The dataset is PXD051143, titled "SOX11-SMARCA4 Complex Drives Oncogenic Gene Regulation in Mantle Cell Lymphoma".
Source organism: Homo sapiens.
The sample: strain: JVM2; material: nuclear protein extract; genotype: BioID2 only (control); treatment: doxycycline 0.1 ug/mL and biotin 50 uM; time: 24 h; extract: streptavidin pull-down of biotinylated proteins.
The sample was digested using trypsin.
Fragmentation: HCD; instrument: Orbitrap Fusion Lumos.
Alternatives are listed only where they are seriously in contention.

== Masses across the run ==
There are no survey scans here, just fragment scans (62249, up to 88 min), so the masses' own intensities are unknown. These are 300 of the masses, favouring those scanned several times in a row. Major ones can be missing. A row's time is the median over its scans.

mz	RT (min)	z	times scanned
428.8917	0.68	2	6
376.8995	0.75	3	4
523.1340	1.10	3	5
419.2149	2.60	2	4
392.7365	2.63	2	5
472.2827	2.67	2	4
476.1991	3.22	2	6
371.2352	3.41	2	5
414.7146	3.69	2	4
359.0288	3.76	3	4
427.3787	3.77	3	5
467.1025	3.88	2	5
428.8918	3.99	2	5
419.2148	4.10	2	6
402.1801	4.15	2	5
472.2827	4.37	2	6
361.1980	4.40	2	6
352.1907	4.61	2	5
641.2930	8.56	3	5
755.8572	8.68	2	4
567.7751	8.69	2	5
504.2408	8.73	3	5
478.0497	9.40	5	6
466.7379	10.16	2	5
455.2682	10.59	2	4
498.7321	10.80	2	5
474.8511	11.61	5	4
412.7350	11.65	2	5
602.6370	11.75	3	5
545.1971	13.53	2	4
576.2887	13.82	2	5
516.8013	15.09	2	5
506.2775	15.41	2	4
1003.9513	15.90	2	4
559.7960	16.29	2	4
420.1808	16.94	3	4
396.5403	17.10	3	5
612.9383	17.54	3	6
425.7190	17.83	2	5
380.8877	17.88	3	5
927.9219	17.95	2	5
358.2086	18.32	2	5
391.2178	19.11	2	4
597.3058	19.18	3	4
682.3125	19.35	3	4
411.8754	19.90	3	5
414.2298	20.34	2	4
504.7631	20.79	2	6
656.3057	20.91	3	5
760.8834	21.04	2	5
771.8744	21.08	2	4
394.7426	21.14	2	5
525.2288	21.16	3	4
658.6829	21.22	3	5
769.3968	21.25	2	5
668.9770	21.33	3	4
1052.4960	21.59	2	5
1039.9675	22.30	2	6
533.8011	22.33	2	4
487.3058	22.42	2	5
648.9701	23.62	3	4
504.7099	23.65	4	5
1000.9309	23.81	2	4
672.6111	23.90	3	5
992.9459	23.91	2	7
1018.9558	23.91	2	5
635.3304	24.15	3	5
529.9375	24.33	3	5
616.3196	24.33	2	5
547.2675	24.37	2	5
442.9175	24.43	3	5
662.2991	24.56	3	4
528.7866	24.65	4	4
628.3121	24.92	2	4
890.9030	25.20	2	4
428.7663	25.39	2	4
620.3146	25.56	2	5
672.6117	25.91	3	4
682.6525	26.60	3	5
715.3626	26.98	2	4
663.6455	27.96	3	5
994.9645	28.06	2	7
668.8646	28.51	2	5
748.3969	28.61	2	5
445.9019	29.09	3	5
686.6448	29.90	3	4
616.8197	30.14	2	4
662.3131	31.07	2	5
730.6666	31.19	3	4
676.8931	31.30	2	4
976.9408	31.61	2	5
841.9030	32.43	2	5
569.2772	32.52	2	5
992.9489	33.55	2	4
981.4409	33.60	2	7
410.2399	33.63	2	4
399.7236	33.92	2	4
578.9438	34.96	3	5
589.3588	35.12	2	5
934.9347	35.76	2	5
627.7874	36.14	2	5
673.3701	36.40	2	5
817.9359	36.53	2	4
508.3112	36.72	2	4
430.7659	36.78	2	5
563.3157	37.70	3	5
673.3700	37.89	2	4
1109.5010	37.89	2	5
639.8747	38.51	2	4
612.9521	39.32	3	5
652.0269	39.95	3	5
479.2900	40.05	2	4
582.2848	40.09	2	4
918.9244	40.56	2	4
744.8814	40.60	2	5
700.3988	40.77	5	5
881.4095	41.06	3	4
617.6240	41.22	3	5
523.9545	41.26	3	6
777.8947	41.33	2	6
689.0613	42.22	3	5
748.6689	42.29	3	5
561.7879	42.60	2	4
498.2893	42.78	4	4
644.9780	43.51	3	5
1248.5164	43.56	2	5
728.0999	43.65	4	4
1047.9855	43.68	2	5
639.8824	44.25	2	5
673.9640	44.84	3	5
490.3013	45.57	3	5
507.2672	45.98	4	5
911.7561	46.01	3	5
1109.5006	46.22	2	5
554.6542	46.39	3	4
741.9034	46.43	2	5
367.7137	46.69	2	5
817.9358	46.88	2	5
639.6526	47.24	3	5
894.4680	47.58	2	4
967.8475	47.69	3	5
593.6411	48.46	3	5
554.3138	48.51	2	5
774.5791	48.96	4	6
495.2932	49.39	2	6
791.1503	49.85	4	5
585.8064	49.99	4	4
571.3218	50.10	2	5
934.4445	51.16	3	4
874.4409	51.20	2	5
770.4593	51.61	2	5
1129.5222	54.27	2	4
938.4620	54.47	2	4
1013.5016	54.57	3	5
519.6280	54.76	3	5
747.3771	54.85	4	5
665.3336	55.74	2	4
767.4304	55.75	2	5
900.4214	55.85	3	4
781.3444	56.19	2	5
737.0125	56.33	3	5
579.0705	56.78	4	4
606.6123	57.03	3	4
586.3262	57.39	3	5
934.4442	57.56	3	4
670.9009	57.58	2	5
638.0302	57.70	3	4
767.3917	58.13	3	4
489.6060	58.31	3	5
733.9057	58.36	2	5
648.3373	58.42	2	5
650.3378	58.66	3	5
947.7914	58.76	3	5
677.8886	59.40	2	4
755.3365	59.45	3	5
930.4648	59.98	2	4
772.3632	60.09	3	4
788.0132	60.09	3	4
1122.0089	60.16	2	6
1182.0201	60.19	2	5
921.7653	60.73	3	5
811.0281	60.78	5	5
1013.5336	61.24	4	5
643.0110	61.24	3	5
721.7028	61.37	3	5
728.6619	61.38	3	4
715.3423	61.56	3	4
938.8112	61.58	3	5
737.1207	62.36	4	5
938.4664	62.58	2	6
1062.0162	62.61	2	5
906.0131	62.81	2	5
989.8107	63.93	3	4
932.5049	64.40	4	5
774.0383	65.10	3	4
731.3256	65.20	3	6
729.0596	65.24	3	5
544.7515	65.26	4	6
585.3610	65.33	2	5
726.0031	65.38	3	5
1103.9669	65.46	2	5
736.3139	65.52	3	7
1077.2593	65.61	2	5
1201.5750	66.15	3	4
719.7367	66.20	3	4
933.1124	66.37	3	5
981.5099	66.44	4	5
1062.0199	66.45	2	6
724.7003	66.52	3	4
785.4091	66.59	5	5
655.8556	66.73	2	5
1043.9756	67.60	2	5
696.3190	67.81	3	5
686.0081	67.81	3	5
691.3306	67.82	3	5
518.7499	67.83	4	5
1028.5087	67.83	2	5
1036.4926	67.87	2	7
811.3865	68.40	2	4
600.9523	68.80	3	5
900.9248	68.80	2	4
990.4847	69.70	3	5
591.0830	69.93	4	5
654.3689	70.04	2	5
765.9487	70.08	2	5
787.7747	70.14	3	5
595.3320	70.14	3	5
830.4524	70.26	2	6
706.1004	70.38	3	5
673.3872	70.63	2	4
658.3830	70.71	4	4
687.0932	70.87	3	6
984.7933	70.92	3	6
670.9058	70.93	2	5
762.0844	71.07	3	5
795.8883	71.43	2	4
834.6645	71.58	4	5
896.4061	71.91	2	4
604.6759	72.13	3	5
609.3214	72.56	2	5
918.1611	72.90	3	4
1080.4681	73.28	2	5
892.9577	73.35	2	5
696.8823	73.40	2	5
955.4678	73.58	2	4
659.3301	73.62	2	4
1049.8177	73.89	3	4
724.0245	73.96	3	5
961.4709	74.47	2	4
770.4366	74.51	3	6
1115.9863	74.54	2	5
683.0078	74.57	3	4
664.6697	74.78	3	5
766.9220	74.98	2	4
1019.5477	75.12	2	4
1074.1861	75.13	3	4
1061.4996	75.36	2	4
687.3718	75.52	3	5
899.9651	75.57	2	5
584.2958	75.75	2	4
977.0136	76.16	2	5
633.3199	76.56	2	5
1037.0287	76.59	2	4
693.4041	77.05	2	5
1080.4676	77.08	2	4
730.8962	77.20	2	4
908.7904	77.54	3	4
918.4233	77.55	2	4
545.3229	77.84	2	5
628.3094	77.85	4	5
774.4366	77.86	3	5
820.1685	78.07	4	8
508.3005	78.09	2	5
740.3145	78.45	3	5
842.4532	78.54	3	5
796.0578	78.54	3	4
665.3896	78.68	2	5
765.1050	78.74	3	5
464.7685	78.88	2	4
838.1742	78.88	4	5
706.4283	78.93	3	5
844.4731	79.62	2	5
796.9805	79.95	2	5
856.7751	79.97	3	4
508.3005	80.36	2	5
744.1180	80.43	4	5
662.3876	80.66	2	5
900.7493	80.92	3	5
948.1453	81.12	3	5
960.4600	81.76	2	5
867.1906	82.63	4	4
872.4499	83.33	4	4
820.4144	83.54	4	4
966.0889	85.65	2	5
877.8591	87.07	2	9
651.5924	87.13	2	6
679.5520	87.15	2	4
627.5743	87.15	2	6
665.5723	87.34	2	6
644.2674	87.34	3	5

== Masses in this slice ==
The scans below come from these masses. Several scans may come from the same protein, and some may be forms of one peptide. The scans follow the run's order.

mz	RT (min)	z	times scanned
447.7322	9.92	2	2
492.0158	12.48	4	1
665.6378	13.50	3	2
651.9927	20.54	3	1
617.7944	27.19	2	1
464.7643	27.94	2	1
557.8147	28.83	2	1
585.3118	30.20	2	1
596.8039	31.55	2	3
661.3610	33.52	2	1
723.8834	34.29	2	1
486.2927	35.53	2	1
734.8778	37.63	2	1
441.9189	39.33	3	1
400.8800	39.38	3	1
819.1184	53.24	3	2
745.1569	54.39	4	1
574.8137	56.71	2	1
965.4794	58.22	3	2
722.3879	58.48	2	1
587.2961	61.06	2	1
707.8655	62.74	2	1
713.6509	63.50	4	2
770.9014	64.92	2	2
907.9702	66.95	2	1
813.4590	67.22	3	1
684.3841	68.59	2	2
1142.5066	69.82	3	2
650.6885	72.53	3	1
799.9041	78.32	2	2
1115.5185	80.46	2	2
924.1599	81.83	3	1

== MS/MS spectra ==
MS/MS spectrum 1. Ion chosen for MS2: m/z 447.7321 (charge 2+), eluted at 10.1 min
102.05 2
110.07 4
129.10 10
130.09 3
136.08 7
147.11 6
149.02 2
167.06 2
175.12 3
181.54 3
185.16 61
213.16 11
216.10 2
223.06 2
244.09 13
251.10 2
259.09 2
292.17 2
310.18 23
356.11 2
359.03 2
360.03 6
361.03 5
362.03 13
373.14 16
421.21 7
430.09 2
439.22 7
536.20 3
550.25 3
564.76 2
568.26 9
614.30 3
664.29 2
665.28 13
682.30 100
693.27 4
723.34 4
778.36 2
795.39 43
Candidate peptides:
#1 VINEEYK, probability 99%
Interpreted peaks:
102.05 2 imm. E
110.07 4 ?
129.10 10 y1-H2O
130.09 3 y1-NH3
136.08 7 imm. Y
147.11 6 y1
149.02 2 ?
167.06 2 ?
175.12 3 ?
181.54 3 ?
185.16 61 a2
213.16 11 b2
216.10 2 NE-CO internal
223.06 2 ?
244.09 13 NE internal
251.10 2 ?
259.09 2 EE internal
292.17 2 y2-H2O
310.18 23 y2
356.11 2 ?
359.03 2 ?
360.03 6 ?
361.03 5 ?
362.03 13 ?
373.14 16 NEE internal
421.21 7 y3-H2O
430.09 2 ?
439.22 7 y3
536.20 3 NEEY internal
550.25 3 y4-H2O
564.76 2 ?
568.26 9 y4
614.30 3 ?
664.29 2 y5-H2O
665.28 13 y5-NH3
682.30 100 y5
693.27 4 ?
723.34 4 ?
778.36 2 y6-NH3
795.39 43 y6

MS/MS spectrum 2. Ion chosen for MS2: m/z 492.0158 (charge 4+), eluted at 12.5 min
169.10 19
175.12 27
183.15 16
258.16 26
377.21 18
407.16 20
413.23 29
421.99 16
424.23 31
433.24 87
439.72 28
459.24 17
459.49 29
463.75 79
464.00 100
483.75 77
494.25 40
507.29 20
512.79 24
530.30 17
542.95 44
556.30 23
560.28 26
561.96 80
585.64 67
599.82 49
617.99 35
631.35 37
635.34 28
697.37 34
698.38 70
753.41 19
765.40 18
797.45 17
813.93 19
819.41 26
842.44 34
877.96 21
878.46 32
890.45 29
Candidate peptides:
#1 LPAGPANRPPEPHTQVQR, probability 99%
Interpreted peaks:
169.10 19 ?
175.12 27 y1
183.15 16 a2
258.16 26 ?
377.21 18 ?
407.16 20 ?
413.23 29 ?
421.99 16 ?
424.23 31 y7-H2O 2+
433.24 87 y7 2+
439.72 28 ?
459.24 17 ?
459.49 29 ?
463.75 79 y17 4+
464.00 100 y17 4+ isotope
483.75 77 ?
494.25 40 ?
507.29 20 b6
512.79 24 ?
530.30 17 y4
542.95 44 y14 3+
556.30 23 ?
560.28 26 ?
561.96 80 y15 3+
585.64 67 y16 3+
599.82 49 ?
617.99 35 y17 3+
631.35 37 y5
635.34 28 ?
697.37 34 ?
698.38 70 ?
753.41 19 ?
765.40 18 y13 2+
797.45 17 ?
813.93 19 y14 2+
819.41 26 ?
842.44 34 y15 2+
877.96 21 y16 2+
878.46 32 y16 2+ isotope
890.45 29 ?

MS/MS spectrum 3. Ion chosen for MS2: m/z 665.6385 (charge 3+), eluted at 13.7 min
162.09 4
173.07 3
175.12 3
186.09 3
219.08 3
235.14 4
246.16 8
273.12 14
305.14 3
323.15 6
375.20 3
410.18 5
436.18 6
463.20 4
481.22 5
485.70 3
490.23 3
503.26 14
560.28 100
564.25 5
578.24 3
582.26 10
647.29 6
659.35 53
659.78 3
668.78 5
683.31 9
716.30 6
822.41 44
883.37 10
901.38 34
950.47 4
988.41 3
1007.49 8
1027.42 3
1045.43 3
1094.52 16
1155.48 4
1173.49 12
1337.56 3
Candidate peptides: no reliable match

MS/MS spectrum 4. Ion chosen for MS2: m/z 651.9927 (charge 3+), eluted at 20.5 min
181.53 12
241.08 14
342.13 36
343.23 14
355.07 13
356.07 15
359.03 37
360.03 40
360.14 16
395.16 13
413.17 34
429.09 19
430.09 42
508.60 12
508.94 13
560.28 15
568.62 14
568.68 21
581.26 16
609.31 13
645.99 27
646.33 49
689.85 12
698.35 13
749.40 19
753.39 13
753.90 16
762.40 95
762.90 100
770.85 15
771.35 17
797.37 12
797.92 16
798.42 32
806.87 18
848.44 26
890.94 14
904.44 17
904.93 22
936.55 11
Candidate peptides: none found

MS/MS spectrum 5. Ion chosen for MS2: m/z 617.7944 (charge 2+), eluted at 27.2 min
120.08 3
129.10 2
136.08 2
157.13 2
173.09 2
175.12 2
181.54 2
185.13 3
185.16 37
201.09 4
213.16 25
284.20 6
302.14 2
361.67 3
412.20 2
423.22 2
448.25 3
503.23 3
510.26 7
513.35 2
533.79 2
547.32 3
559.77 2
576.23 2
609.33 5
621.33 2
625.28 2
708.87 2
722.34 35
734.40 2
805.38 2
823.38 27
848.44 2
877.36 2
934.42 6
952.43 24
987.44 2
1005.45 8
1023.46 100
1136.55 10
Candidate peptides:
#1 SGDQNWVSVSR, probability 90%
Interpreted peaks:
120.08 3 ?
129.10 2 ?
136.08 2 ?
157.13 2 ?
173.09 2 ?
175.12 2 y1
181.54 2 ?
185.13 3 ?
185.16 37 ?
201.09 4 ?
213.16 25 ?
284.20 6 ?
302.14 2 ?
361.67 3 ?
412.20 2 ?
423.22 2 ?
448.25 3 y4
503.23 3 ?
510.26 7 ?
513.35 2 ?
533.79 2 ?
547.32 3 y5
559.77 2 ?
576.23 2 ?
609.33 5 ?
621.33 2 ?
625.28 2 ?
708.87 2 ?
722.34 35 ?
734.40 2 ?
805.38 2 ?
823.38 27 ?
848.44 2 ?
877.36 2 ?
934.42 6 ?
952.43 24 ?
987.44 2 ?
1005.45 8 ?
1023.46 100 ?
1136.55 10 ?
Looks chimeric with: VLAETPDSFEK/2 at m/z 618.31, with 213.16 b2, 284.20 b3, 423.22 y3, 510.26 y4, 625.28 y5, 722.34 y6, 823.38 y7, 952.43 y8, 1023.46 y9, 1136.55 y10

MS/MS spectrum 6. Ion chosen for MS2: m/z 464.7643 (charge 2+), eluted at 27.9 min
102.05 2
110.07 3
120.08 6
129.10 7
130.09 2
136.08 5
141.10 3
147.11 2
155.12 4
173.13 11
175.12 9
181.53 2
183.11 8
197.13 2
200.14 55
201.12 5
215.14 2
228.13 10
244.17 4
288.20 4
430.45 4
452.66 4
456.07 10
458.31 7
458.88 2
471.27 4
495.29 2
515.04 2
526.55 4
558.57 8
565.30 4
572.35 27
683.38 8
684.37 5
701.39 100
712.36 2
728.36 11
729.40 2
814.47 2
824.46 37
Candidate peptides:
#1 NIENGLIR, probability 99%
Interpreted peaks:
102.05 2 imm. E
110.07 3 ?
120.08 6 ?
129.10 7 ?
130.09 2 ?
136.08 5 ?
141.10 3 ?
147.11 2 ?
155.12 4 ?
173.13 11 ?
175.12 9 y1
181.53 2 ?
183.11 8 ?
197.13 2 ?
200.14 55 a2
201.12 5 ?
215.14 2 ?
228.13 10 b2
244.17 4 ?
288.20 4 y2
430.45 4 ?
452.66 4 ?
456.07 10 ?
458.31 7 y4
458.88 2 ?
471.27 4 ?
495.29 2 ?
515.04 2 ?
526.55 4 ?
558.57 8 ?
565.30 4 ?
572.35 27 y5
683.38 8 y6-H2O
684.37 5 y6-NH3
701.39 100 y6
712.36 2 ?
728.36 11 ?
729.40 2 ?
814.47 2 y7
824.46 37 ?

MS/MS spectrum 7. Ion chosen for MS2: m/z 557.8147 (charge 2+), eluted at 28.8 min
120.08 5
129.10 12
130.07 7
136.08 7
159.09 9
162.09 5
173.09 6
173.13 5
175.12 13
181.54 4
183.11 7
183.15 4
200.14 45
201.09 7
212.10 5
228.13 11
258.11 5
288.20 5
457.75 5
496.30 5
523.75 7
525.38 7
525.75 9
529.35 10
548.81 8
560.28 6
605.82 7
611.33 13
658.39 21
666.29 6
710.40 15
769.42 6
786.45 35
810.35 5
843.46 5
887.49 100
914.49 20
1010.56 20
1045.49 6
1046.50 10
Candidate peptides:
#1 NLTQEQLIR, probability 99%
Interpreted peaks:
120.08 5 ?
129.10 12 ?
130.07 7 ?
136.08 7 ?
159.09 9 ?
162.09 5 ?
173.09 6 ?
173.13 5 ?
175.12 13 y1
181.54 4 ?
183.11 7 ?
183.15 4 ?
200.14 45 a2
201.09 7 ?
212.10 5 ?
228.13 11 b2
258.11 5 QE internal
288.20 5 y2
457.75 5 ?
496.30 5 ?
523.75 7 ?
525.38 7 ?
525.75 9 ?
529.35 10 y4
548.81 8 parent-H2O 2+
560.28 6 ?
605.82 7 ?
611.33 13 ?
658.39 21 y5
666.29 6 ?
710.40 15 ?
769.42 6 y6-NH3
786.45 35 y6
810.35 5 ?
843.46 5 ?
887.49 100 y7
914.49 20 ?
1010.56 20 ?
1045.49 6 ?
1046.50 10 ?

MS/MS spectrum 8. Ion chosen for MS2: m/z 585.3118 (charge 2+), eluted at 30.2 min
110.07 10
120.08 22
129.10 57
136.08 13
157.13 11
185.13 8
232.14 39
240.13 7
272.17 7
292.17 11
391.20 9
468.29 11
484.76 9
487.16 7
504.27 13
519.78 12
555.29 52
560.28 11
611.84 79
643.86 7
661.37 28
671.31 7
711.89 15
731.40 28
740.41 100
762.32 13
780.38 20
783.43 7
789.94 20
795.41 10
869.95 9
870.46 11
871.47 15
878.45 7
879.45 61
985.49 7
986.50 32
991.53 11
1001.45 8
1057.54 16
Candidate peptides:
#1 LADSSDLPVPR, probability 90%
Interpreted peaks:
110.07 10 ?
120.08 22 ?
129.10 57 ?
136.08 13 ?
157.13 11 a2
185.13 8 b2
232.14 39 ?
240.13 7 ?
272.17 7 y2
292.17 11 ?
391.20 9 ?
468.29 11 y4
484.76 9 ?
487.16 7 ?
504.27 13 ?
519.78 12 ?
555.29 52 ?
560.28 11 ?
611.84 79 ?
643.86 7 ?
661.37 28 ?
671.31 7 ?
711.89 15 ?
731.40 28 ?
740.41 100 ?
762.32 13 ?
780.38 20 ?
783.43 7 y7
789.94 20 ?
795.41 10 ?
869.95 9 ?
870.46 11 ?
871.47 15 ?
878.45 7 ?
879.45 61 ?
985.49 7 y9
986.50 32 ?
991.53 11 ?
1001.45 8 ?
1057.54 16 ?

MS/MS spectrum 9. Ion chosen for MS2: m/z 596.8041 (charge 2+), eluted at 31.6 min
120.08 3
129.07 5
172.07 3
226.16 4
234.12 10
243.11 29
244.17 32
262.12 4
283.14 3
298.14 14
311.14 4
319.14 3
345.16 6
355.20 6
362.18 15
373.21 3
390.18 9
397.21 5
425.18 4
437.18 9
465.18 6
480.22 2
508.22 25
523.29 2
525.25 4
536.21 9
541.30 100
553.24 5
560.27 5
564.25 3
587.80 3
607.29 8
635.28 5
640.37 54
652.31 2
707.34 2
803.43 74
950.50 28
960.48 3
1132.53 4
Candidate peptides:
#1 AGNFYVPAEPK, probability 99%
Interpreted peaks:
120.08 3 imm. F
129.07 5 b2
172.07 3 GN internal
226.16 4 y2-H2O
234.12 10 NF-CO internal
243.11 29 b3
244.17 32 y2
262.12 4 NF internal
283.14 3 FY-CO internal
298.14 14 PAE internal
311.14 4 FY internal
319.14 3 GNF internal
345.16 6 ?
355.20 6 y3-H2O
362.18 15 a4
373.21 3 y3
390.18 9 b4
397.21 5 VPAE internal
425.18 4 NFY internal
437.18 9 ?
465.18 6 ?
480.22 2 ?
508.22 25 ?
523.29 2 y5-H2O
525.25 4 a5
536.21 9 b5-NH3
541.30 100 y5
553.24 5 b5
560.27 5 ?
564.25 3 ?
587.80 3 parent-H2O 2+
607.29 8 ?
635.28 5 b6-NH3
640.37 54 y6
652.31 2 b6
707.34 2 ?
803.43 74 y7
950.50 28 y8
960.48 3 ?
1132.53 4 ?

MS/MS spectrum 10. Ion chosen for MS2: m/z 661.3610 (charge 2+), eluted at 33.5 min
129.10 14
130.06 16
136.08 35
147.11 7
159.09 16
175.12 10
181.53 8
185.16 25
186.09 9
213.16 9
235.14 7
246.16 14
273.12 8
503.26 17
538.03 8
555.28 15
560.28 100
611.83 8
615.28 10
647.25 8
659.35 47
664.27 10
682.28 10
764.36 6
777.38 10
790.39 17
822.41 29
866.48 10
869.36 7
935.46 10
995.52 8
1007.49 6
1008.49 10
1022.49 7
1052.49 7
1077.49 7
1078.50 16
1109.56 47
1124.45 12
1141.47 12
Relative to scan 1, the neutral mass is about 427.26 Da heavier. Shared peaks include scan 1's b2 and y1. Shifted by that mass: that scan's y3 to 866.48 (y6 here), y4 to 995.52 (y7 here), y5 to 1109.56 (y8 here).
Candidate peptides:
#1 VINEEYKIWK, probability 99%
Interpreted peaks:
129.10 14 y1-H2O
130.06 16 ?
136.08 35 imm. Y
147.11 7 y1
159.09 16 imm. W
175.12 10 ?
181.53 8 ?
185.16 25 a2
186.09 9 ?
213.16 9 b2
235.14 7 ?
246.16 14 ?
273.12 8 ?
503.26 17 ?
538.03 8 ?
555.28 15 y8 2+
560.28 100 ?
611.83 8 y9 2+
615.28 10 ?
647.25 8 ?
659.35 47 ?
664.27 10 ?
682.28 10 ?
764.36 6 ?
777.38 10 ?
790.39 17 ?
822.41 29 ?
866.48 10 y6
869.36 7 ?
935.46 10 ?
995.52 8 y7
1007.49 6 ?
1008.49 10 ?
1022.49 7 ?
1052.49 7 ?
1077.49 7 ?
1078.50 16 ?
1109.56 47 y8
1124.45 12 ?
1141.47 12 ?

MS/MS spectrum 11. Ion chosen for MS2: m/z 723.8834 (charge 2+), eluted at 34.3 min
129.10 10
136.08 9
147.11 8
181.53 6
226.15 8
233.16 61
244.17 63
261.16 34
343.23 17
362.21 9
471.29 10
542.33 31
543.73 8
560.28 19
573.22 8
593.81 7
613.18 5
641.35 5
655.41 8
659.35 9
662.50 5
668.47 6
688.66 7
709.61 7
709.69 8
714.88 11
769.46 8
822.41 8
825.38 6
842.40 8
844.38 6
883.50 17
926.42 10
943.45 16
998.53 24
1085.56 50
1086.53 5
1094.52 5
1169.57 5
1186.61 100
Candidate peptides:
#1 FLTSDNNIAQVPK, probability 99%
Interpreted peaks:
129.10 10 y1-H2O
136.08 9 ?
147.11 8 y1
181.53 6 ?
226.15 8 y2-H2O
233.16 61 a2
244.17 63 y2
261.16 34 b2
343.23 17 y3
362.21 9 b3
471.29 10 y4
542.33 31 y5
543.73 8 ?
560.28 19 ?
573.22 8 ?
593.81 7 y11 2+
613.18 5 ?
641.35 5 y12-H2O 2+
655.41 8 y6
659.35 9 ?
662.50 5 ?
668.47 6 ?
688.66 7 ?
709.61 7 ?
709.69 8 ?
714.88 11 parent-H2O 2+
769.46 8 y7
822.41 8 ?
825.38 6 ?
842.40 8 ?
844.38 6 ?
883.50 17 y8
926.42 10 ?
943.45 16 ?
998.53 24 y9
1085.56 50 y10
1086.53 5 b10-H2O
1094.52 5 ?
1169.57 5 ?
1186.61 100 y11

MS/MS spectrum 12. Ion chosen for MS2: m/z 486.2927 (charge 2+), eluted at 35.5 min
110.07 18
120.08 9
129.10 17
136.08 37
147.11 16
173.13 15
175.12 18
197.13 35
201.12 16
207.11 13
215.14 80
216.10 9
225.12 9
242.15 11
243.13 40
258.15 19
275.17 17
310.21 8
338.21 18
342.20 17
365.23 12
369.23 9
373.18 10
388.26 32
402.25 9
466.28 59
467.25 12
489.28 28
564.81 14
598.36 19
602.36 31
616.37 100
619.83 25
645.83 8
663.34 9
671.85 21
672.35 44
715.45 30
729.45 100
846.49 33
Candidate peptides:
#1 EIIEVLQK, probability 99%
Interpreted peaks:
110.07 18 ?
120.08 9 ?
129.10 17 y1-H2O
136.08 37 ?
147.11 16 y1
173.13 15 ?
175.12 18 ?
197.13 35 ?
201.12 16 ?
207.11 13 ?
215.14 80 a2
216.10 9 ?
225.12 9 b2-H2O
242.15 11 LQ internal
243.13 40 b2
258.15 19 y2-NH3
275.17 17 y2
310.21 8 ?
338.21 18 b3-H2O
342.20 17 IEV internal
365.23 12 y6 2+
369.23 9 ?
373.18 10 ?
388.26 32 y3
402.25 9 ?
466.28 59 ?
467.25 12 b4-H2O
489.28 28 ?
564.81 14 ?
598.36 19 y5-H2O
602.36 31 ?
616.37 100 y5
619.83 25 ?
645.83 8 ?
663.34 9 ?
671.85 21 ?
672.35 44 ?
715.45 30 ?
729.45 100 y6
846.49 33 ?
Looks chimeric with: LSQSGHMLLNLSR/3 at m/z 485.93, with 175.12 y1, 201.12 b2, 489.28 y4, 602.36 y5, 715.45 y6, 846.49 y7

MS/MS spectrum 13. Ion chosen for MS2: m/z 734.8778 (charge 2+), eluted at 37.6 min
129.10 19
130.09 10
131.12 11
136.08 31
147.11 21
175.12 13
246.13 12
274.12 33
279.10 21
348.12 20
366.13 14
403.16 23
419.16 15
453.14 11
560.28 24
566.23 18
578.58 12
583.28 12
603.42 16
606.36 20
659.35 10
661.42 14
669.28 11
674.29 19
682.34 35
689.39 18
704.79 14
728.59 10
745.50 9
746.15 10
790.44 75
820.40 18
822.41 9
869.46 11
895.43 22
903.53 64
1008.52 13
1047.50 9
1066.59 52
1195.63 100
Candidate peptides:
#1 LC[+57.0215]EYITQTTLAR, probability 99%
Interpreted peaks:
129.10 19 ?
130.09 10 ?
131.12 11 ?
136.08 31 imm. Y
147.11 21 ?
175.12 13 y1
246.13 12 a2
274.12 33 b2
279.10 21 ?
348.12 20 ?
366.13 14 ?
403.16 23 b3
419.16 15 ?
453.14 11 C[+57.0215]EY internal
560.28 24 ?
566.23 18 b4
578.58 12 ?
583.28 12 ?
603.42 16 ?
606.36 20 ?
659.35 10 ?
661.42 14 ?
669.28 11 ?
674.29 19 ?
682.34 35 ?
689.39 18 y6
704.79 14 ?
728.59 10 ?
745.50 9 ?
746.15 10 ?
790.44 75 y7
820.40 18 ?
822.41 9 ?
869.46 11 ?
895.43 22 ?
903.53 64 y8
1008.52 13 ?
1047.50 9 ?
1066.59 52 y9
1195.63 100 y10

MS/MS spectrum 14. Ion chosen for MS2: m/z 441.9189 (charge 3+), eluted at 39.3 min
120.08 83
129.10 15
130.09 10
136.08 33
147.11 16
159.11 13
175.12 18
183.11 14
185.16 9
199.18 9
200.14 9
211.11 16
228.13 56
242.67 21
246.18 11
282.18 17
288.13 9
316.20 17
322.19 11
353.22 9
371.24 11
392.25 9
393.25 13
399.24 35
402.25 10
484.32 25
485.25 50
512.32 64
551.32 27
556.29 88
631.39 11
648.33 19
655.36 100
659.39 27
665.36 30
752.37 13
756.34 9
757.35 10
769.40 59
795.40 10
Candidate peptides:
#1 LRQ[+0.9840]IFNGTFVK, probability 98%
Interpreted peaks:
120.08 83 imm. F
129.10 15 y1-H2O
130.09 10 y1-NH3
136.08 33 ?
147.11 16 y1
159.11 13 ?
175.12 18 ?
183.11 14 ?
185.16 9 ?
199.18 9 ?
200.14 9 ?
211.11 16 ?
228.13 56 ?
242.67 21 ?
246.18 11 y2
282.18 17 ?
288.13 9 ?
316.20 17 ?
322.19 11 ?
353.22 9 ?
371.24 11 a3
392.25 9 ?
393.25 13 y3
399.24 35 b3
402.25 10 ?
484.32 25 a4
485.25 50 ?
512.32 64 b4
551.32 27 y5
556.29 88 ?
631.39 11 a5
648.33 19 y6-NH3
655.36 100 ?
659.39 27 b5
665.36 30 y6
752.37 13 ?
756.34 9 ?
757.35 10 ?
769.40 59 ?
795.40 10 y7-NH3

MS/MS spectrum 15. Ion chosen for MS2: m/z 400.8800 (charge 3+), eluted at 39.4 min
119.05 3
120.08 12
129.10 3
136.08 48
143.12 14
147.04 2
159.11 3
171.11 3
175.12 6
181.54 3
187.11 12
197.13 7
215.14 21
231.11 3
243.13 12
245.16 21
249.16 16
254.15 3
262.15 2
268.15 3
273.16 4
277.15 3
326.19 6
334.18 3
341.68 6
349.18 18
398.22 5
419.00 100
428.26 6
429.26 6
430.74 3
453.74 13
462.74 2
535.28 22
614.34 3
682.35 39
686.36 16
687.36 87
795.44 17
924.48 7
Candidate peptides:
#1 YIEIFK[+58.0055]SSR, probability 75%
Interpreted peaks:
119.05 3 ?
120.08 12 imm. F
129.10 3 ?
136.08 48 imm. Y
143.12 14 ?
147.04 2 ?
159.11 3 ?
171.11 3 ?
175.12 6 y1
181.54 3 ?
187.11 12 ?
197.13 7 ?
215.14 21 ?
231.11 3 ?
243.13 12 ?
245.16 21 ?
249.16 16 a2
254.15 3 ?
262.15 2 y2
268.15 3 y4 2+
273.16 4 ?
277.15 3 b2
326.19 6 ?
334.18 3 ?
341.68 6 y5 2+
349.18 18 y3
398.22 5 y6 2+
419.00 100 ?
428.26 6 ?
429.26 6 ?
430.74 3 ?
453.74 13 y7-H2O 2+
462.74 2 y7 2+
535.28 22 y4
614.34 3 ?
682.35 39 y5
686.36 16 ?
687.36 87 ?
795.44 17 y6
924.48 7 y7

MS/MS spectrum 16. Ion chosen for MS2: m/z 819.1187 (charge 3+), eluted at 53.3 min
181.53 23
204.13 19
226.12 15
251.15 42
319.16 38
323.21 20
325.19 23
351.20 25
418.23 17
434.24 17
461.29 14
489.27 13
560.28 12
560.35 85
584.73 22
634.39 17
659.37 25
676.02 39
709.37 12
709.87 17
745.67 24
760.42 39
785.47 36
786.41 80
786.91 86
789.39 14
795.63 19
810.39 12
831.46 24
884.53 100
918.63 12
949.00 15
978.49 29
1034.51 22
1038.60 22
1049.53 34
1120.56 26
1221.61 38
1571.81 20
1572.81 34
Candidate peptides:
#1 IHPLVPQVPGPVTAAM[+15.9949]ATGLAVN[+0.9840]GK, probability 99%
Interpreted peaks:
181.53 23 ?
204.13 19 y2
226.12 15 PQ internal
251.15 42 b2
319.16 38 y3
323.21 20 ?
325.19 23 VPQ internal
351.20 25 VPGP internal
418.23 17 y4
434.24 17 ?
461.29 14 b4
489.27 13 y5
560.28 12 ?
560.35 85 b5
584.73 22 ?
634.39 17 PLVPQV internal
659.37 25 y7
676.02 39 ?
709.37 12 y15 2+
709.87 17 y15 2+ isotope
745.67 24 ?
760.42 39 y8
785.47 36 b7
786.41 80 y17 2+
786.91 86 y17 2+ isotope
789.39 14 ?
795.63 19 ?
810.39 12 ?
831.46 24 y9
884.53 100 b8
918.63 12 ?
949.00 15 ?
978.49 29 y10
1034.51 22 ?
1038.60 22 b10
1049.53 34 y11
1120.56 26 y12
1221.61 38 y13
1571.81 20 y17
1572.81 34 y17 isotope

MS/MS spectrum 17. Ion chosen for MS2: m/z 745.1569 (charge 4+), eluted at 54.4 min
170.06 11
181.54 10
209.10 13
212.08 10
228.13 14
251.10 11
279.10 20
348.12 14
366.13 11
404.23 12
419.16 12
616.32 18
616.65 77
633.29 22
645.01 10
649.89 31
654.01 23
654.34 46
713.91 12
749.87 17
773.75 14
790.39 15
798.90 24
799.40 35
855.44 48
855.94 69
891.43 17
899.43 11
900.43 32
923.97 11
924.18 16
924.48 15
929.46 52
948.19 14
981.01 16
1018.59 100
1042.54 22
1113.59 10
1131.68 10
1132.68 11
Candidate peptides:
#1 HAEQQASRPPPPNSVIHLPFIIVNTSK, probability 60%
Interpreted peaks:
170.06 11 ?
181.54 10 ?
209.10 13 b2
212.08 10 ?
228.13 14 ?
251.10 11 ?
279.10 20 ?
348.12 14 ?
366.13 11 ?
404.23 12 ?
419.16 12 ?
616.32 18 b17 3+
616.65 77 ?
633.29 22 ?
645.01 10 ?
649.89 31 ?
654.01 23 b18 3+
654.34 46 b18 3+ isotope
713.91 12 ?
749.87 17 ?
773.75 14 ?
790.39 15 ?
798.90 24 b15 2+
799.40 35 b15 2+ isotope
855.44 48 b16 2+
855.94 69 b16 2+ isotope
891.43 17 ?
899.43 11 ?
900.43 32 ?
923.97 11 b17 2+
924.18 16 ?
924.48 15 ?
929.46 52 ?
948.19 14 ?
981.01 16 ?
1018.59 100 y9
1042.54 22 ?
1113.59 10 ?
1131.68 10 y10
1132.68 11 y10 isotope

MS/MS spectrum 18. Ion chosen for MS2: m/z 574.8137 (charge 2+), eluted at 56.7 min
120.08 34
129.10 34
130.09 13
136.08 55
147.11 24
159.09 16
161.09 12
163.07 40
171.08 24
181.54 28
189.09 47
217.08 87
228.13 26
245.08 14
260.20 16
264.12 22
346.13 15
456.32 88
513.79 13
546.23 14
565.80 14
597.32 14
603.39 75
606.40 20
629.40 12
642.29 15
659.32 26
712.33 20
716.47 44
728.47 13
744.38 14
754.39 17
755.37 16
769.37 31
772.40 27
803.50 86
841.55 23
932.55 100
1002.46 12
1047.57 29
Candidate peptides:
#1 TDESLFPVLK, probability 99%
Interpreted peaks:
120.08 34 imm. F
129.10 34 y1-H2O
130.09 13 y1-NH3
136.08 55 ?
147.11 24 y1
159.09 16 ?
161.09 12 ?
163.07 40 ?
171.08 24 ?
181.54 28 ?
189.09 47 a2
217.08 87 b2
228.13 26 ?
245.08 14 DE internal
260.20 16 y2
264.12 22 ?
346.13 15 b3
456.32 88 y4
513.79 13 ?
546.23 14 ?
565.80 14 parent-H2O 2+
597.32 14 ?
603.39 75 y5
606.40 20 ?
629.40 12 ?
642.29 15 ?
659.32 26 ?
712.33 20 ?
716.47 44 y6
728.47 13 ?
744.38 14 ?
754.39 17 ?
755.37 16 ?
769.37 31 ?
772.40 27 ?
803.50 86 y7
841.55 23 ?
932.55 100 y8
1002.46 12 ?
1047.57 29 y9

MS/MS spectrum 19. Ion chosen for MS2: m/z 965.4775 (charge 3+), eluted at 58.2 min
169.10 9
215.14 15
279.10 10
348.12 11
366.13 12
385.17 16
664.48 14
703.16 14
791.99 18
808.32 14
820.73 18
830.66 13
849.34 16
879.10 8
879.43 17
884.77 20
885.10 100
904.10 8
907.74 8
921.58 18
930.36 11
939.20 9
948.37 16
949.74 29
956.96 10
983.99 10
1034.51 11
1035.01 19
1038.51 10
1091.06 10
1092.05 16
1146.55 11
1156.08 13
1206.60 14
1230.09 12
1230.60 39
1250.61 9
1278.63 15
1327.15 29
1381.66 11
Candidate peptides:
#1 ELPGSTELTGSTNLITHYNLEQAYN[+0.9840]K, probability 20%
#2 ELPGSTELTGSTNLITHYN[+0.9840]LEQAYNK, probability 20%
#3 ELPGSTELTGSTNLITHYNLEQ[+0.9840]AYNK, probability 10%
Interpreted peaks (best match):
169.10 9 ?
215.14 15 a2
279.10 10 ?
348.12 11 ?
366.13 12 ?
385.17 16 ?
664.48 14 ?
703.16 14 ?
791.99 18 ?
808.32 14 ?
820.73 18 ?
830.66 13 ?
849.34 16 ?
879.10 8 ?
879.43 17 ?
884.77 20 y24 3+
885.10 100 ?
904.10 8 ?
907.74 8 ?
921.58 18 ?
930.36 11 ?
939.20 9 ?
948.37 16 ?
949.74 29 ?
956.96 10 ?
983.99 10 y17 2+
1034.51 11 y18 2+
1035.01 19 y18 2+ isotope
1038.51 10 ?
1091.06 10 y19 2+
1092.05 16 ?
1146.55 11 y20-H2O 2+
1156.08 13 ?
1206.60 14 ?
1230.09 12 ?
1230.60 39 ?
1250.61 9 ?
1278.63 15 ?
1327.15 29 ?
1381.66 11 y11

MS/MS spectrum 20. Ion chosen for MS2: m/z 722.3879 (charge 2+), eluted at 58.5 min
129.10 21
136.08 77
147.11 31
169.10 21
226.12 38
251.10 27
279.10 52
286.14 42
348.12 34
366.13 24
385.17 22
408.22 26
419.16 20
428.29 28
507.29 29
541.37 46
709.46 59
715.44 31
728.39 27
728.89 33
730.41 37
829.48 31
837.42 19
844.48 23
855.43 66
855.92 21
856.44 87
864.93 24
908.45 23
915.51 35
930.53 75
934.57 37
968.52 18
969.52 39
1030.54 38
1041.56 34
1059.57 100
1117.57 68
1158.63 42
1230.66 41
Candidate peptides:
#1 GEVVETVEDVIVR, probability 90%
Interpreted peaks:
129.10 21 ?
136.08 77 ?
147.11 31 ?
169.10 21 ?
226.12 38 ?
251.10 27 ?
279.10 52 ?
286.14 42 b3
348.12 34 ?
366.13 24 ?
385.17 22 ?
408.22 26 ?
419.16 20 ?
428.29 28 ?
507.29 29 ?
541.37 46 ?
709.46 59 ?
715.44 31 ?
728.39 27 ?
728.89 33 ?
730.41 37 y6
829.48 31 y7
837.42 19 ?
844.48 23 ?
855.43 66 ?
855.92 21 ?
856.44 87 ?
864.93 24 ?
908.45 23 ?
915.51 35 ?
930.53 75 y8
934.57 37 ?
968.52 18 ?
969.52 39 ?
1030.54 38 ?
1041.56 34 y9-H2O
1059.57 100 y9
1117.57 68 ?
1158.63 42 y10
1230.66 41 ?

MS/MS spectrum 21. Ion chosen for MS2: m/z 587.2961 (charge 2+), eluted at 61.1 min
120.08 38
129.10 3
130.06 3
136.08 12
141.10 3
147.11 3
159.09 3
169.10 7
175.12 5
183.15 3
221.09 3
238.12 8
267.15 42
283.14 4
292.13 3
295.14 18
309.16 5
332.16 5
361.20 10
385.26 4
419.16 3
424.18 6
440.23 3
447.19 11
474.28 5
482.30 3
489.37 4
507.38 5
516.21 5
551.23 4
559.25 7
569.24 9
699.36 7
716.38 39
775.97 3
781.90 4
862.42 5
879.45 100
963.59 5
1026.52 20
Candidate peptides:
#1 FFYQNIWR, probability 99%
Interpreted peaks:
120.08 38 imm. F
129.10 3 ?
130.06 3 ?
136.08 12 imm. Y
141.10 3 ?
147.11 3 ?
159.09 3 imm. W
169.10 7 ?
175.12 5 y1
183.15 3 ?
221.09 3 ?
238.12 8 ?
267.15 42 a2
283.14 4 ?
292.13 3 YQ internal
295.14 18 b2
309.16 5 ?
332.16 5 ?
361.20 10 y2
385.26 4 ?
419.16 3 ?
424.18 6 ?
440.23 3 y6 2+
447.19 11 ?
474.28 5 y3
482.30 3 ?
489.37 4 ?
507.38 5 ?
516.21 5 ?
551.23 4 ?
559.25 7 ?
569.24 9 b4-NH3
699.36 7 y5-NH3
716.38 39 y5
775.97 3 ?
781.90 4 ?
862.42 5 y6-NH3
879.45 100 y6
963.59 5 ?
1026.52 20 y7

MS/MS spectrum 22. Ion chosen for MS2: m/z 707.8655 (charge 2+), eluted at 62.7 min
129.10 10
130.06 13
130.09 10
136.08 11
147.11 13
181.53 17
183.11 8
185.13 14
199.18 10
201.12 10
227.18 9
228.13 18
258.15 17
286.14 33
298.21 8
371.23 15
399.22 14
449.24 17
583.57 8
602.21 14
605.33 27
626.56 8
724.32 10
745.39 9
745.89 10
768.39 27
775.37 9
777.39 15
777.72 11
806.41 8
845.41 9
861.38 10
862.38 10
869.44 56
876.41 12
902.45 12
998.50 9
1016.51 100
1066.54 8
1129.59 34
Candidate peptides:
#1 N[+0.9840]GLLFTYGVTGSGK, probability 95%
Interpreted peaks:
129.10 10 y1-H2O
130.06 13 ?
130.09 10 y1-NH3
136.08 11 imm. Y
147.11 13 y1
181.53 17 ?
183.11 8 VT-H2O internal
185.13 14 ?
199.18 10 LL-CO internal
201.12 10 VT internal
227.18 9 LL internal
228.13 18 ?
258.15 17 a3
286.14 33 b3
298.21 8 ?
371.23 15 a4
399.22 14 b4
449.24 17 y5
583.57 8 ?
602.21 14 ?
605.33 27 y7
626.56 8 ?
724.32 10 ?
745.39 9 ?
745.89 10 ?
768.39 27 y8
775.37 9 ?
777.39 15 ?
777.72 11 ?
806.41 8 ?
845.41 9 ?
861.38 10 ?
862.38 10 ?
869.44 56 y9
876.41 12 ?
902.45 12 ?
998.50 9 y10-H2O
1016.51 100 y10
1066.54 8 ?
1129.59 34 y11

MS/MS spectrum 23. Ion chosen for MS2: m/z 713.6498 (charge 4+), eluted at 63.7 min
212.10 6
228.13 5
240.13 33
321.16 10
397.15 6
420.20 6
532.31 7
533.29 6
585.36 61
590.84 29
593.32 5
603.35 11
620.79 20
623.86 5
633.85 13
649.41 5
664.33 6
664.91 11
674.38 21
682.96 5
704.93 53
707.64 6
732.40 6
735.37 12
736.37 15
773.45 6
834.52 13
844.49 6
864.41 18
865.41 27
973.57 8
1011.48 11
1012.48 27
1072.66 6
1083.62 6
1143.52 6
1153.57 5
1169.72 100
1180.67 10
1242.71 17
Candidate peptides:
#1 [+57.0215]-AVTPPMPLLTPATPGGLPPAAAVAAAAATAK, probability 25%
Interpreted peaks:
212.10 6 ?
228.13 5 b2
240.13 33 ?
321.16 10 ?
397.15 6 ?
420.20 6 ?
532.31 7 y6
533.29 6 ?
585.36 61 ?
590.84 29 y14 2+
593.32 5 ?
603.35 11 y7
620.79 20 ?
623.86 5 ?
633.85 13 ?
649.41 5 ?
664.33 6 ?
664.91 11 ?
674.38 21 y8
682.96 5 ?
704.93 53 ?
707.64 6 ?
732.40 6 ?
735.37 12 ?
736.37 15 ?
773.45 6 y9
834.52 13 ?
844.49 6 y10
864.41 18 ?
865.41 27 ?
973.57 8 ?
1011.48 11 ?
1012.48 27 ?
1072.66 6 ?
1083.62 6 y13
1143.52 6 ?
1153.57 5 ?
1169.72 100 ?
1180.67 10 y14
1242.71 17 ?

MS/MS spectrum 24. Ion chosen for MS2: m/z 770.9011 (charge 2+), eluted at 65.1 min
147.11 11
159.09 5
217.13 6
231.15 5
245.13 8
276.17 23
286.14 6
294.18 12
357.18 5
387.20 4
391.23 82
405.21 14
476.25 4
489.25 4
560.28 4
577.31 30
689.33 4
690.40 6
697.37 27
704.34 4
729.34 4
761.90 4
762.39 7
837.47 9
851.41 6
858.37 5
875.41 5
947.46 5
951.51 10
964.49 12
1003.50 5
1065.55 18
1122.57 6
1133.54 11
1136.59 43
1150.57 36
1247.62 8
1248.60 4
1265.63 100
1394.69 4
Candidate peptides:
#1 FKEANNFLWPFK, probability 99%
Interpreted peaks:
147.11 11 y1
159.09 5 imm. W
217.13 6 PF-CO internal
231.15 5 ?
245.13 8 PF internal
276.17 23 b2
286.14 6 ?
294.18 12 y2
357.18 5 ?
387.20 4 b3-H2O
391.23 82 y3
405.21 14 b3
476.25 4 b4
489.25 4 NNFL internal
560.28 4 y4-NH3
577.31 30 y4
689.33 4 ?
690.40 6 y5
697.37 27 y11 2+
704.34 4 b6
729.34 4 ?
761.90 4 parent-H2O 2+
762.39 7 parent-NH3 2+
837.47 9 y6
851.41 6 b7
858.37 5 ?
875.41 5 ?
947.46 5 b8-NH3
951.51 10 y7
964.49 12 b8
1003.50 5 ?
1065.55 18 y8
1122.57 6 a9
1133.54 11 b9-NH3
1136.59 43 y9
1150.57 36 b9
1247.62 8 b10
1248.60 4 y10-NH3
1265.63 100 y10
1394.69 4 b11

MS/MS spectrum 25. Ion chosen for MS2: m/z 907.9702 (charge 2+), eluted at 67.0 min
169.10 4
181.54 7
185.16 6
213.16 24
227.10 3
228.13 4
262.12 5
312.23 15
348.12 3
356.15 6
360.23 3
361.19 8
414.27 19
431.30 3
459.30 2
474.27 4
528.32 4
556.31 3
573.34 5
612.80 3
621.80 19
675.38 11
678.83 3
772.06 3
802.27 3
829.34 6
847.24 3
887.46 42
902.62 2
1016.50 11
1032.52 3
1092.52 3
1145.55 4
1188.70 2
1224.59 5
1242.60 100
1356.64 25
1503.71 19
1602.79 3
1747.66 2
Candidate peptides:
#1 VLVFNPEEPDGGFPGLK, probability 99%
Interpreted peaks:
169.10 4 ?
181.54 7 ?
185.16 6 a2
213.16 24 b2
227.10 3 PE internal
228.13 4 ?
262.12 5 FN internal
312.23 15 b3
348.12 3 ?
356.15 6 PEE internal
360.23 3 LVF internal
361.19 8 VFN internal
414.27 19 y4
431.30 3 a4
459.30 2 b4
474.27 4 LVFN internal
528.32 4 ?
556.31 3 b5-NH3
573.34 5 b5
612.80 3 y12-H2O 2+
621.80 19 y12 2+
675.38 11 y7
678.83 3 y13 2+
772.06 3 ?
802.27 3 ?
829.34 6 ?
847.24 3 ?
887.46 42 y9
902.62 2 ?
1016.50 11 y10
1032.52 3 ?
1092.52 3 ?
1145.55 4 y11
1188.70 2 ?
1224.59 5 y12-H2O
1242.60 100 y12
1356.64 25 y13
1503.71 19 y14
1602.79 3 y15
1747.66 2 ?

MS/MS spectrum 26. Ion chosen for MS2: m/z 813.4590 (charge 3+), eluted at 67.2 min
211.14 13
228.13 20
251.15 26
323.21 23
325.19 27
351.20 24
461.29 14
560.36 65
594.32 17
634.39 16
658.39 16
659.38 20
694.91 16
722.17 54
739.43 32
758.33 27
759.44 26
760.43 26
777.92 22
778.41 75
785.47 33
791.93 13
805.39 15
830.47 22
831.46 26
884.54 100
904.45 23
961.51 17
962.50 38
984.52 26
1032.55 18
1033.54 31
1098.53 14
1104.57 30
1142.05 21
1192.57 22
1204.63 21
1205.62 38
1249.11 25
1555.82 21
Against scan 16, the neutral mass is about 16.98 Da lighter. The peaks in common include scan 16's b2, b4, b5, b7 and b8. Shifted by that mass, divided by the ion's charge: that scan's y10 to 961.51, y11 to 1032.55, y13 to 1204.63, y17 2+ to 777.92.
Candidate peptides:
#1 IHPLVPQVPGPVTAAMATGLAVNGK, probability 90%
Interpreted peaks:
211.14 13 PL internal
228.13 20 QV internal
251.15 26 b2
323.21 23 ?
325.19 27 VPQ internal
351.20 24 VPGP internal
461.29 14 b4
560.36 65 b5
594.32 17 ?
634.39 16 PLVPQV internal
658.39 16 y7
659.38 20 ?
694.91 16 b14-H2O 2+
722.17 54 ?
739.43 32 b15 2+
758.33 27 ?
759.44 26 y8
760.43 26 ?
777.92 22 y17 2+
778.41 75 ?
785.47 33 b7
791.93 13 ?
805.39 15 ?
830.47 22 y9
831.46 26 b17-H2O 2+
884.54 100 b8
904.45 23 ?
961.51 17 y10
962.50 38 ?
984.52 26 ?
1032.55 18 y11
1033.54 31 ?
1098.53 14 ?
1104.57 30 ?
1142.05 21 ?
1192.57 22 ?
1204.63 21 y13
1205.62 38 ?
1249.11 25 ?
1555.82 21 ?

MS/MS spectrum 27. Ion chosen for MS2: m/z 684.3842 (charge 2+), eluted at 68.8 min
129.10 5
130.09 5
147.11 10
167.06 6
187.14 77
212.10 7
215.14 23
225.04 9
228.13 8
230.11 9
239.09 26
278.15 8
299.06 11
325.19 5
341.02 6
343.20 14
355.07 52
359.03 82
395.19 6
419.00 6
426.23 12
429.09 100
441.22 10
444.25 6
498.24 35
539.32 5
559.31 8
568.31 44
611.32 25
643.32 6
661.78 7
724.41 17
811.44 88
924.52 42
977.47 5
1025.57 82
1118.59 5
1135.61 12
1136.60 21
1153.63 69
Candidate peptides:
#1 TLQTISLLGYMK, probability 99%
Interpreted peaks:
129.10 5 y1-H2O
130.09 5 y1-NH3
147.11 10 y1
167.06 6 ?
187.14 77 a2
212.10 7 QT-H2O internal
215.14 23 b2
225.04 9 ?
228.13 8 ?
230.11 9 QT internal
239.09 26 ?
278.15 8 y2
299.06 11 ?
325.19 5 b3-H2O
341.02 6 ?
343.20 14 b3
355.07 52 ?
359.03 82 ?
395.19 6 ?
419.00 6 ?
426.23 12 b4-H2O
429.09 100 ?
441.22 10 y3
444.25 6 b4
498.24 35 y4
539.32 5 b5-H2O
559.31 8 ?
568.31 44 y10-H2O 2+
611.32 25 y5
643.32 6 ?
661.78 7 ?
724.41 17 y6
811.44 88 y7
924.52 42 y8
977.47 5 ?
1025.57 82 y9
1118.59 5 ?
1135.61 12 y10-H2O
1136.60 21 y10-NH3
1153.63 69 y10

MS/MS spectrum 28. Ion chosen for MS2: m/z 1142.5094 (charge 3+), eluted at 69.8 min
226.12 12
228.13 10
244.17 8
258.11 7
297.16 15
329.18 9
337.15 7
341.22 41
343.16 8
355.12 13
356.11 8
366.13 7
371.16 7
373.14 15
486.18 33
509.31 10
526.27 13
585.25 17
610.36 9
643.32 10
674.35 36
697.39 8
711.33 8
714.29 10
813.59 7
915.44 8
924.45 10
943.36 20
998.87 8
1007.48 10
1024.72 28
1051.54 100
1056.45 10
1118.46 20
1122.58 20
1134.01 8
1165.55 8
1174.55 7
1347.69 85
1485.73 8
Candidate peptides:
#1 [+42.0106]-AEQDVENDLLDYDEEEEPQAPQESTPAPPK, probability 90%
Interpreted peaks:
226.12 12 PQ internal
228.13 10 ?
244.17 8 y2
258.11 7 EQ internal
297.16 15 PQA internal
329.18 9 ?
337.15 7 ?
341.22 41 y3
343.16 8 a3
355.12 13 EQD-H2O internal
356.11 8 ?
366.13 7 ?
371.16 7 b3
373.14 15 EQD internal
486.18 33 b4
509.31 10 y5
526.27 13 y10 2+
585.25 17 b5
610.36 9 y6
643.32 10 ?
674.35 36 y13 2+
697.39 8 y7
711.33 8 ?
714.29 10 b6
813.59 7 ?
915.44 8 ?
924.45 10 ?
943.36 20 b8
998.87 8 ?
1007.48 10 ?
1024.72 28 ?
1051.54 100 y10
1056.45 10 b9
1118.46 20 ?
1122.58 20 y11
1134.01 8 ?
1165.55 8 ?
1174.55 7 ?
1347.69 85 y13
1485.73 8 ?

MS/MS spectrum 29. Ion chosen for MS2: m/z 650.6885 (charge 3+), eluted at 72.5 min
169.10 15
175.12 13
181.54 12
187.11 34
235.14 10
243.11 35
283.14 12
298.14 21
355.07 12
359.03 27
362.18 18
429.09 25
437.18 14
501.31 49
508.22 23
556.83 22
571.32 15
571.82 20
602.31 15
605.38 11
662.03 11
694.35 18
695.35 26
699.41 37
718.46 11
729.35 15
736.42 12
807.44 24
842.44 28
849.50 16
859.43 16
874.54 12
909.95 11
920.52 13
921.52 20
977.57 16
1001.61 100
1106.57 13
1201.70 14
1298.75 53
Relative to scan 9, the neutral mass is about 757.45 Da heavier. Recurring here: that scan's b3. Shifted by that mass: scan 9's y2 to 1001.61 (y8 here), y5 to 1298.75 (y11 here).
Candidate peptides:
#1 AGNFYVPAEPK[+58.0055]LAFVIR, probability 75%
Interpreted peaks:
169.10 15 ?
175.12 13 y1
181.54 12 ?
187.11 34 ?
235.14 10 ?
243.11 35 b3
283.14 12 ?
298.14 21 PAE internal
355.07 12 ?
359.03 27 ?
362.18 18 ?
429.09 25 ?
437.18 14 ?
501.31 49 y8 2+
508.22 23 ?
556.83 22 y9-H2O 2+
571.32 15 ?
571.82 20 ?
602.31 15 ?
605.38 11 y5
662.03 11 ?
694.35 18 ?
695.35 26 ?
699.41 37 y12 2+
718.46 11 y6
729.35 15 ?
736.42 12 ?
807.44 24 ?
842.44 28 ?
849.50 16 ?
859.43 16 ?
874.54 12 ?
909.95 11 ?
920.52 13 ?
921.52 20 ?
977.57 16 ?
1001.61 100 y8
1106.57 13 ?
1201.70 14 y10
1298.75 53 y11

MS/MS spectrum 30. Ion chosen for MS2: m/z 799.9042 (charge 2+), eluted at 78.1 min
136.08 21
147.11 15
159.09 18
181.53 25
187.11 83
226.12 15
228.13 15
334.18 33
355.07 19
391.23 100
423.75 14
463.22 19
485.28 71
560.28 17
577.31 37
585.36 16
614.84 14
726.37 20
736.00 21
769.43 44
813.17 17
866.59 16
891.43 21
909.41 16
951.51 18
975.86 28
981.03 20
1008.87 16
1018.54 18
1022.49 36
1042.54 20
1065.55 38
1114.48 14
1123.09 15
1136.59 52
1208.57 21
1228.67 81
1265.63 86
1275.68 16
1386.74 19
Against scan 24, the neutral mass is about 58.01 Da heavier. Shared peaks include scan 24's y1, y3, y4, y7, y8, y9 and y10. Moved by the same mass: scan 24's b2 to 334.18, b3 to 463.22, b7 to 909.41, b8 to 1022.49, b9 to 1208.57.
Candidate peptides:
#1 FK[+58.0055]EANNFLWPFK, probability 75%
Interpreted peaks:
136.08 21 ?
147.11 15 y1
159.09 18 imm. W
181.53 25 ?
187.11 83 ?
226.12 15 ?
228.13 15 ?
334.18 33 b2
355.07 19 ?
391.23 100 y3
423.75 14 ?
463.22 19 b3
485.28 71 ?
560.28 17 y4-NH3
577.31 37 y4
585.36 16 ?
614.84 14 ?
726.37 20 y11 2+
736.00 21 ?
769.43 44 ?
813.17 17 ?
866.59 16 ?
891.43 21 ?
909.41 16 b7
951.51 18 y7
975.86 28 ?
981.03 20 ?
1008.87 16 ?
1018.54 18 ?
1022.49 36 b8
1042.54 20 ?
1065.55 38 y8
1114.48 14 ?
1123.09 15 ?
1136.59 52 y9
1208.57 21 b9
1228.67 81 ?
1265.63 86 y10
1275.68 16 ?
1386.74 19 ?

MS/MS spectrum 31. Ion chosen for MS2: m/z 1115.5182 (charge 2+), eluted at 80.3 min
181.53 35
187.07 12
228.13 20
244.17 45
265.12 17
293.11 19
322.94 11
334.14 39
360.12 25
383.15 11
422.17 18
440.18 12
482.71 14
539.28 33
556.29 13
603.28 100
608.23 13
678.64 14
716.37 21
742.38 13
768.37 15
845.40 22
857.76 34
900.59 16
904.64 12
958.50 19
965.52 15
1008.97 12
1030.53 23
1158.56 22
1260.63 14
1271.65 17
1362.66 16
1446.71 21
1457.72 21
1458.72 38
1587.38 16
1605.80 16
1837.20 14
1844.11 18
Candidate peptides:
#1 EYFGEFGEIEAIELPM[+15.9949]DPK, probability 99%
Interpreted peaks:
181.53 35 ?
187.07 12 ?
228.13 20 ?
244.17 45 y2
265.12 17 a2
293.11 19 b2
322.94 11 ?
334.14 39 FGE internal
360.12 25 PM[+15.9949]D internal
383.15 11 ?
422.17 18 b3-H2O
440.18 12 b3
482.71 14 ?
539.28 33 y5-CH4SO
556.29 13 ?
603.28 100 y5
608.23 13 b5-H2O
678.64 14 ?
716.37 21 y6
742.38 13 ?
768.37 15 ?
845.40 22 y7
857.76 34 ?
900.59 16 ?
904.64 12 ?
958.50 19 y8
965.52 15 y9-CH4SO
1008.97 12 ?
1030.53 23 ?
1158.56 22 y10
1260.63 14 ?
1271.65 17 y11
1362.66 16 ?
1446.71 21 ?
1457.72 21 y13
1458.72 38 ?
1587.38 16 ?
1605.80 16 ?
1837.20 14 ?
1844.11 18 ?

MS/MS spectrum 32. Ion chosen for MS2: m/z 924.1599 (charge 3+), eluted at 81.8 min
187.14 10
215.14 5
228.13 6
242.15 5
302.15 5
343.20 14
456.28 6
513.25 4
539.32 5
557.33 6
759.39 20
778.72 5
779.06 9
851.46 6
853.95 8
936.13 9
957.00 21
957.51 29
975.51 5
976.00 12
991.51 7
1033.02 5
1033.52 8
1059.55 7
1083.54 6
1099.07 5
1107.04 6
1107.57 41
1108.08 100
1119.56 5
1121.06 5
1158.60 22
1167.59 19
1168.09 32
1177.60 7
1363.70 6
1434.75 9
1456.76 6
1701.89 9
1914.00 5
Candidate peptides:
#1 TLQLTPGFPNPAVAEAYLKPVVDDSK, probability 90%
Interpreted peaks:
187.14 10 a2
215.14 5 b2
228.13 6 ?
242.15 5 AVA internal
302.15 5 PGF internal
343.20 14 b3
456.28 6 b4
513.25 4 PGFPN internal
539.32 5 b5-H2O
557.33 6 b5
759.39 20 y7
778.72 5 ?
779.06 9 ?
851.46 6 y16 2+
853.95 8 ?
936.13 9 ?
957.00 21 y18 2+
957.51 29 y18 2+ isotope
975.51 5 ?
976.00 12 ?
991.51 7 ?
1033.02 5 ?
1033.52 8 ?
1059.55 7 ?
1083.54 6 ?
1099.07 5 y21-NH3 2+
1107.04 6 ?
1107.57 41 y21 2+
1108.08 100 y21 2+ isotope
1119.56 5 ?
1121.06 5 ?
1158.60 22 ?
1167.59 19 ?
1168.09 32 ?
1177.60 7 ?
1363.70 6 y12
1434.75 9 y13
1456.76 6 ?
1701.89 9 y16
1914.00 5 ?

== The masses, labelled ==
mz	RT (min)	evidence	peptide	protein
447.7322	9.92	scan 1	VINEEYK	RBBP7 (or a close relative)
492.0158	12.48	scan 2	LPAGPANRPPEPHTQVQR	SPEN
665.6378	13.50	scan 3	unknown	-
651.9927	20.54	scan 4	unknown	-
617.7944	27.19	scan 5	SGDQNWVSVSR	BRD8
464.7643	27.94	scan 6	NIENGLIR	BRD8
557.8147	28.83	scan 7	NLTQEQLIR	PCF11
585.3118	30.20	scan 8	LADSSDLPVPR	NPAT
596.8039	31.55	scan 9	AGNFYVPAEPK	RPL7
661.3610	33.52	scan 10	VINEEYKIWK	RBBP7 (or a close relative)
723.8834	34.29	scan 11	FLTSDNNIAQVPK	NPAT
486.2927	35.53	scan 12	EIIEVLQK	PUM3
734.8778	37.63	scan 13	LC[+57.0215]EYITQTTLAR	MSL2
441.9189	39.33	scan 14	LRQ[+0.9840]IFNGTFVK	RPL7
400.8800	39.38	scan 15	YIEIFK[+58.0055]SSR (uncertain)	HNRNPH1 (or a close relative), if the peptide is right
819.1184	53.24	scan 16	IHPLVPQVPGPVTAAM[+15.9949]ATGLAVN[+0.9840]GK	CDYL
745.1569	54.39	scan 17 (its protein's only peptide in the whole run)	HAEQQASRPPPPNSVIHLPFIIVNTSK (uncertain)	TFDP1, if the peptide is right (rests on one peptide)
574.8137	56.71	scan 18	TDESLFPVLK	ERCC5
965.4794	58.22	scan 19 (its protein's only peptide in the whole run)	ELPGSTELTGSTNLITHYNLEQAYN[+0.9840]K (only a guess)	MED19, if the peptide is right (rests on one peptide)
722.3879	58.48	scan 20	GEVVETVEDVIVR	BRD8
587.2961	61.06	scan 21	FFYQNIWR	SHCBP1
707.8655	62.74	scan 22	N[+0.9840]GLLFTYGVTGSGK	KIF23
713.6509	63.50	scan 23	[+57.0215]-AVTPPMPLLTPATPGGLPPAAAVAAAAATAK (only a guess)	PUF60, if the peptide is right
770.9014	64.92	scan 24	FKEANNFLWPFK	RPL7
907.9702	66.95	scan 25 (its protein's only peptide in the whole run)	VLVFNPEEPDGGFPGLK	KIF18B (rests on one peptide)
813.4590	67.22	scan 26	IHPLVPQVPGPVTAAMATGLAVNGK	CDYL
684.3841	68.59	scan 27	TLQTISLLGYMK	SMARCA5
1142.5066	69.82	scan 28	[+42.0106]-AEQDVENDLLDYDEEEEPQAPQESTPAPPK	DDX39A
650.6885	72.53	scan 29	AGNFYVPAEPK[+58.0055]LAFVIR (uncertain)	RPL7, if the peptide is right
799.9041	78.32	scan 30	FK[+58.0055]EANNFLWPFK (uncertain)	RPL7, if the peptide is right
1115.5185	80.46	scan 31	EYFGEFGEIEAIELPM[+15.9949]DPK	HNRNPAB
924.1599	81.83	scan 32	TLQLTPGFPNPAVAEAYLKPVVDDSK	ERCC5

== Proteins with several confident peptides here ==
- Scans 1 and 10: 2 peptides of Histone-binding protein RBBP7 (RBBP7, Q16576). These scans cover residues 15-24 of its 425 residues. Each could also come from a close relative.
- Scans 5, 6 and 20: 3 peptides of Bromodomain-containing protein 8 (BRD8, Q9H0E9). These scans cover residues 34-44, 86-98 and 760-767 of its 1235 residues.
- Scans 8 and 11: 2 peptides of Protein NPAT (NPAT, Q14207). These scans cover residues 270-282 and 1259-1269 of its 1427 residues.
- Scans 9, 14 and 24: 3 peptides of Large ribosomal subunit protein uL30 (RPL7, P18124). These scans cover residues 78-88, 114-124 and 201-212 of its 248 residues. Scans 29 and 30 may belong here too.
- Scans 18 and 32: 2 peptides of DNA excision repair protein ERCC-5 (ERCC5, P28715). These scans cover residues 920-945 and 973-982 of its 1186 residues.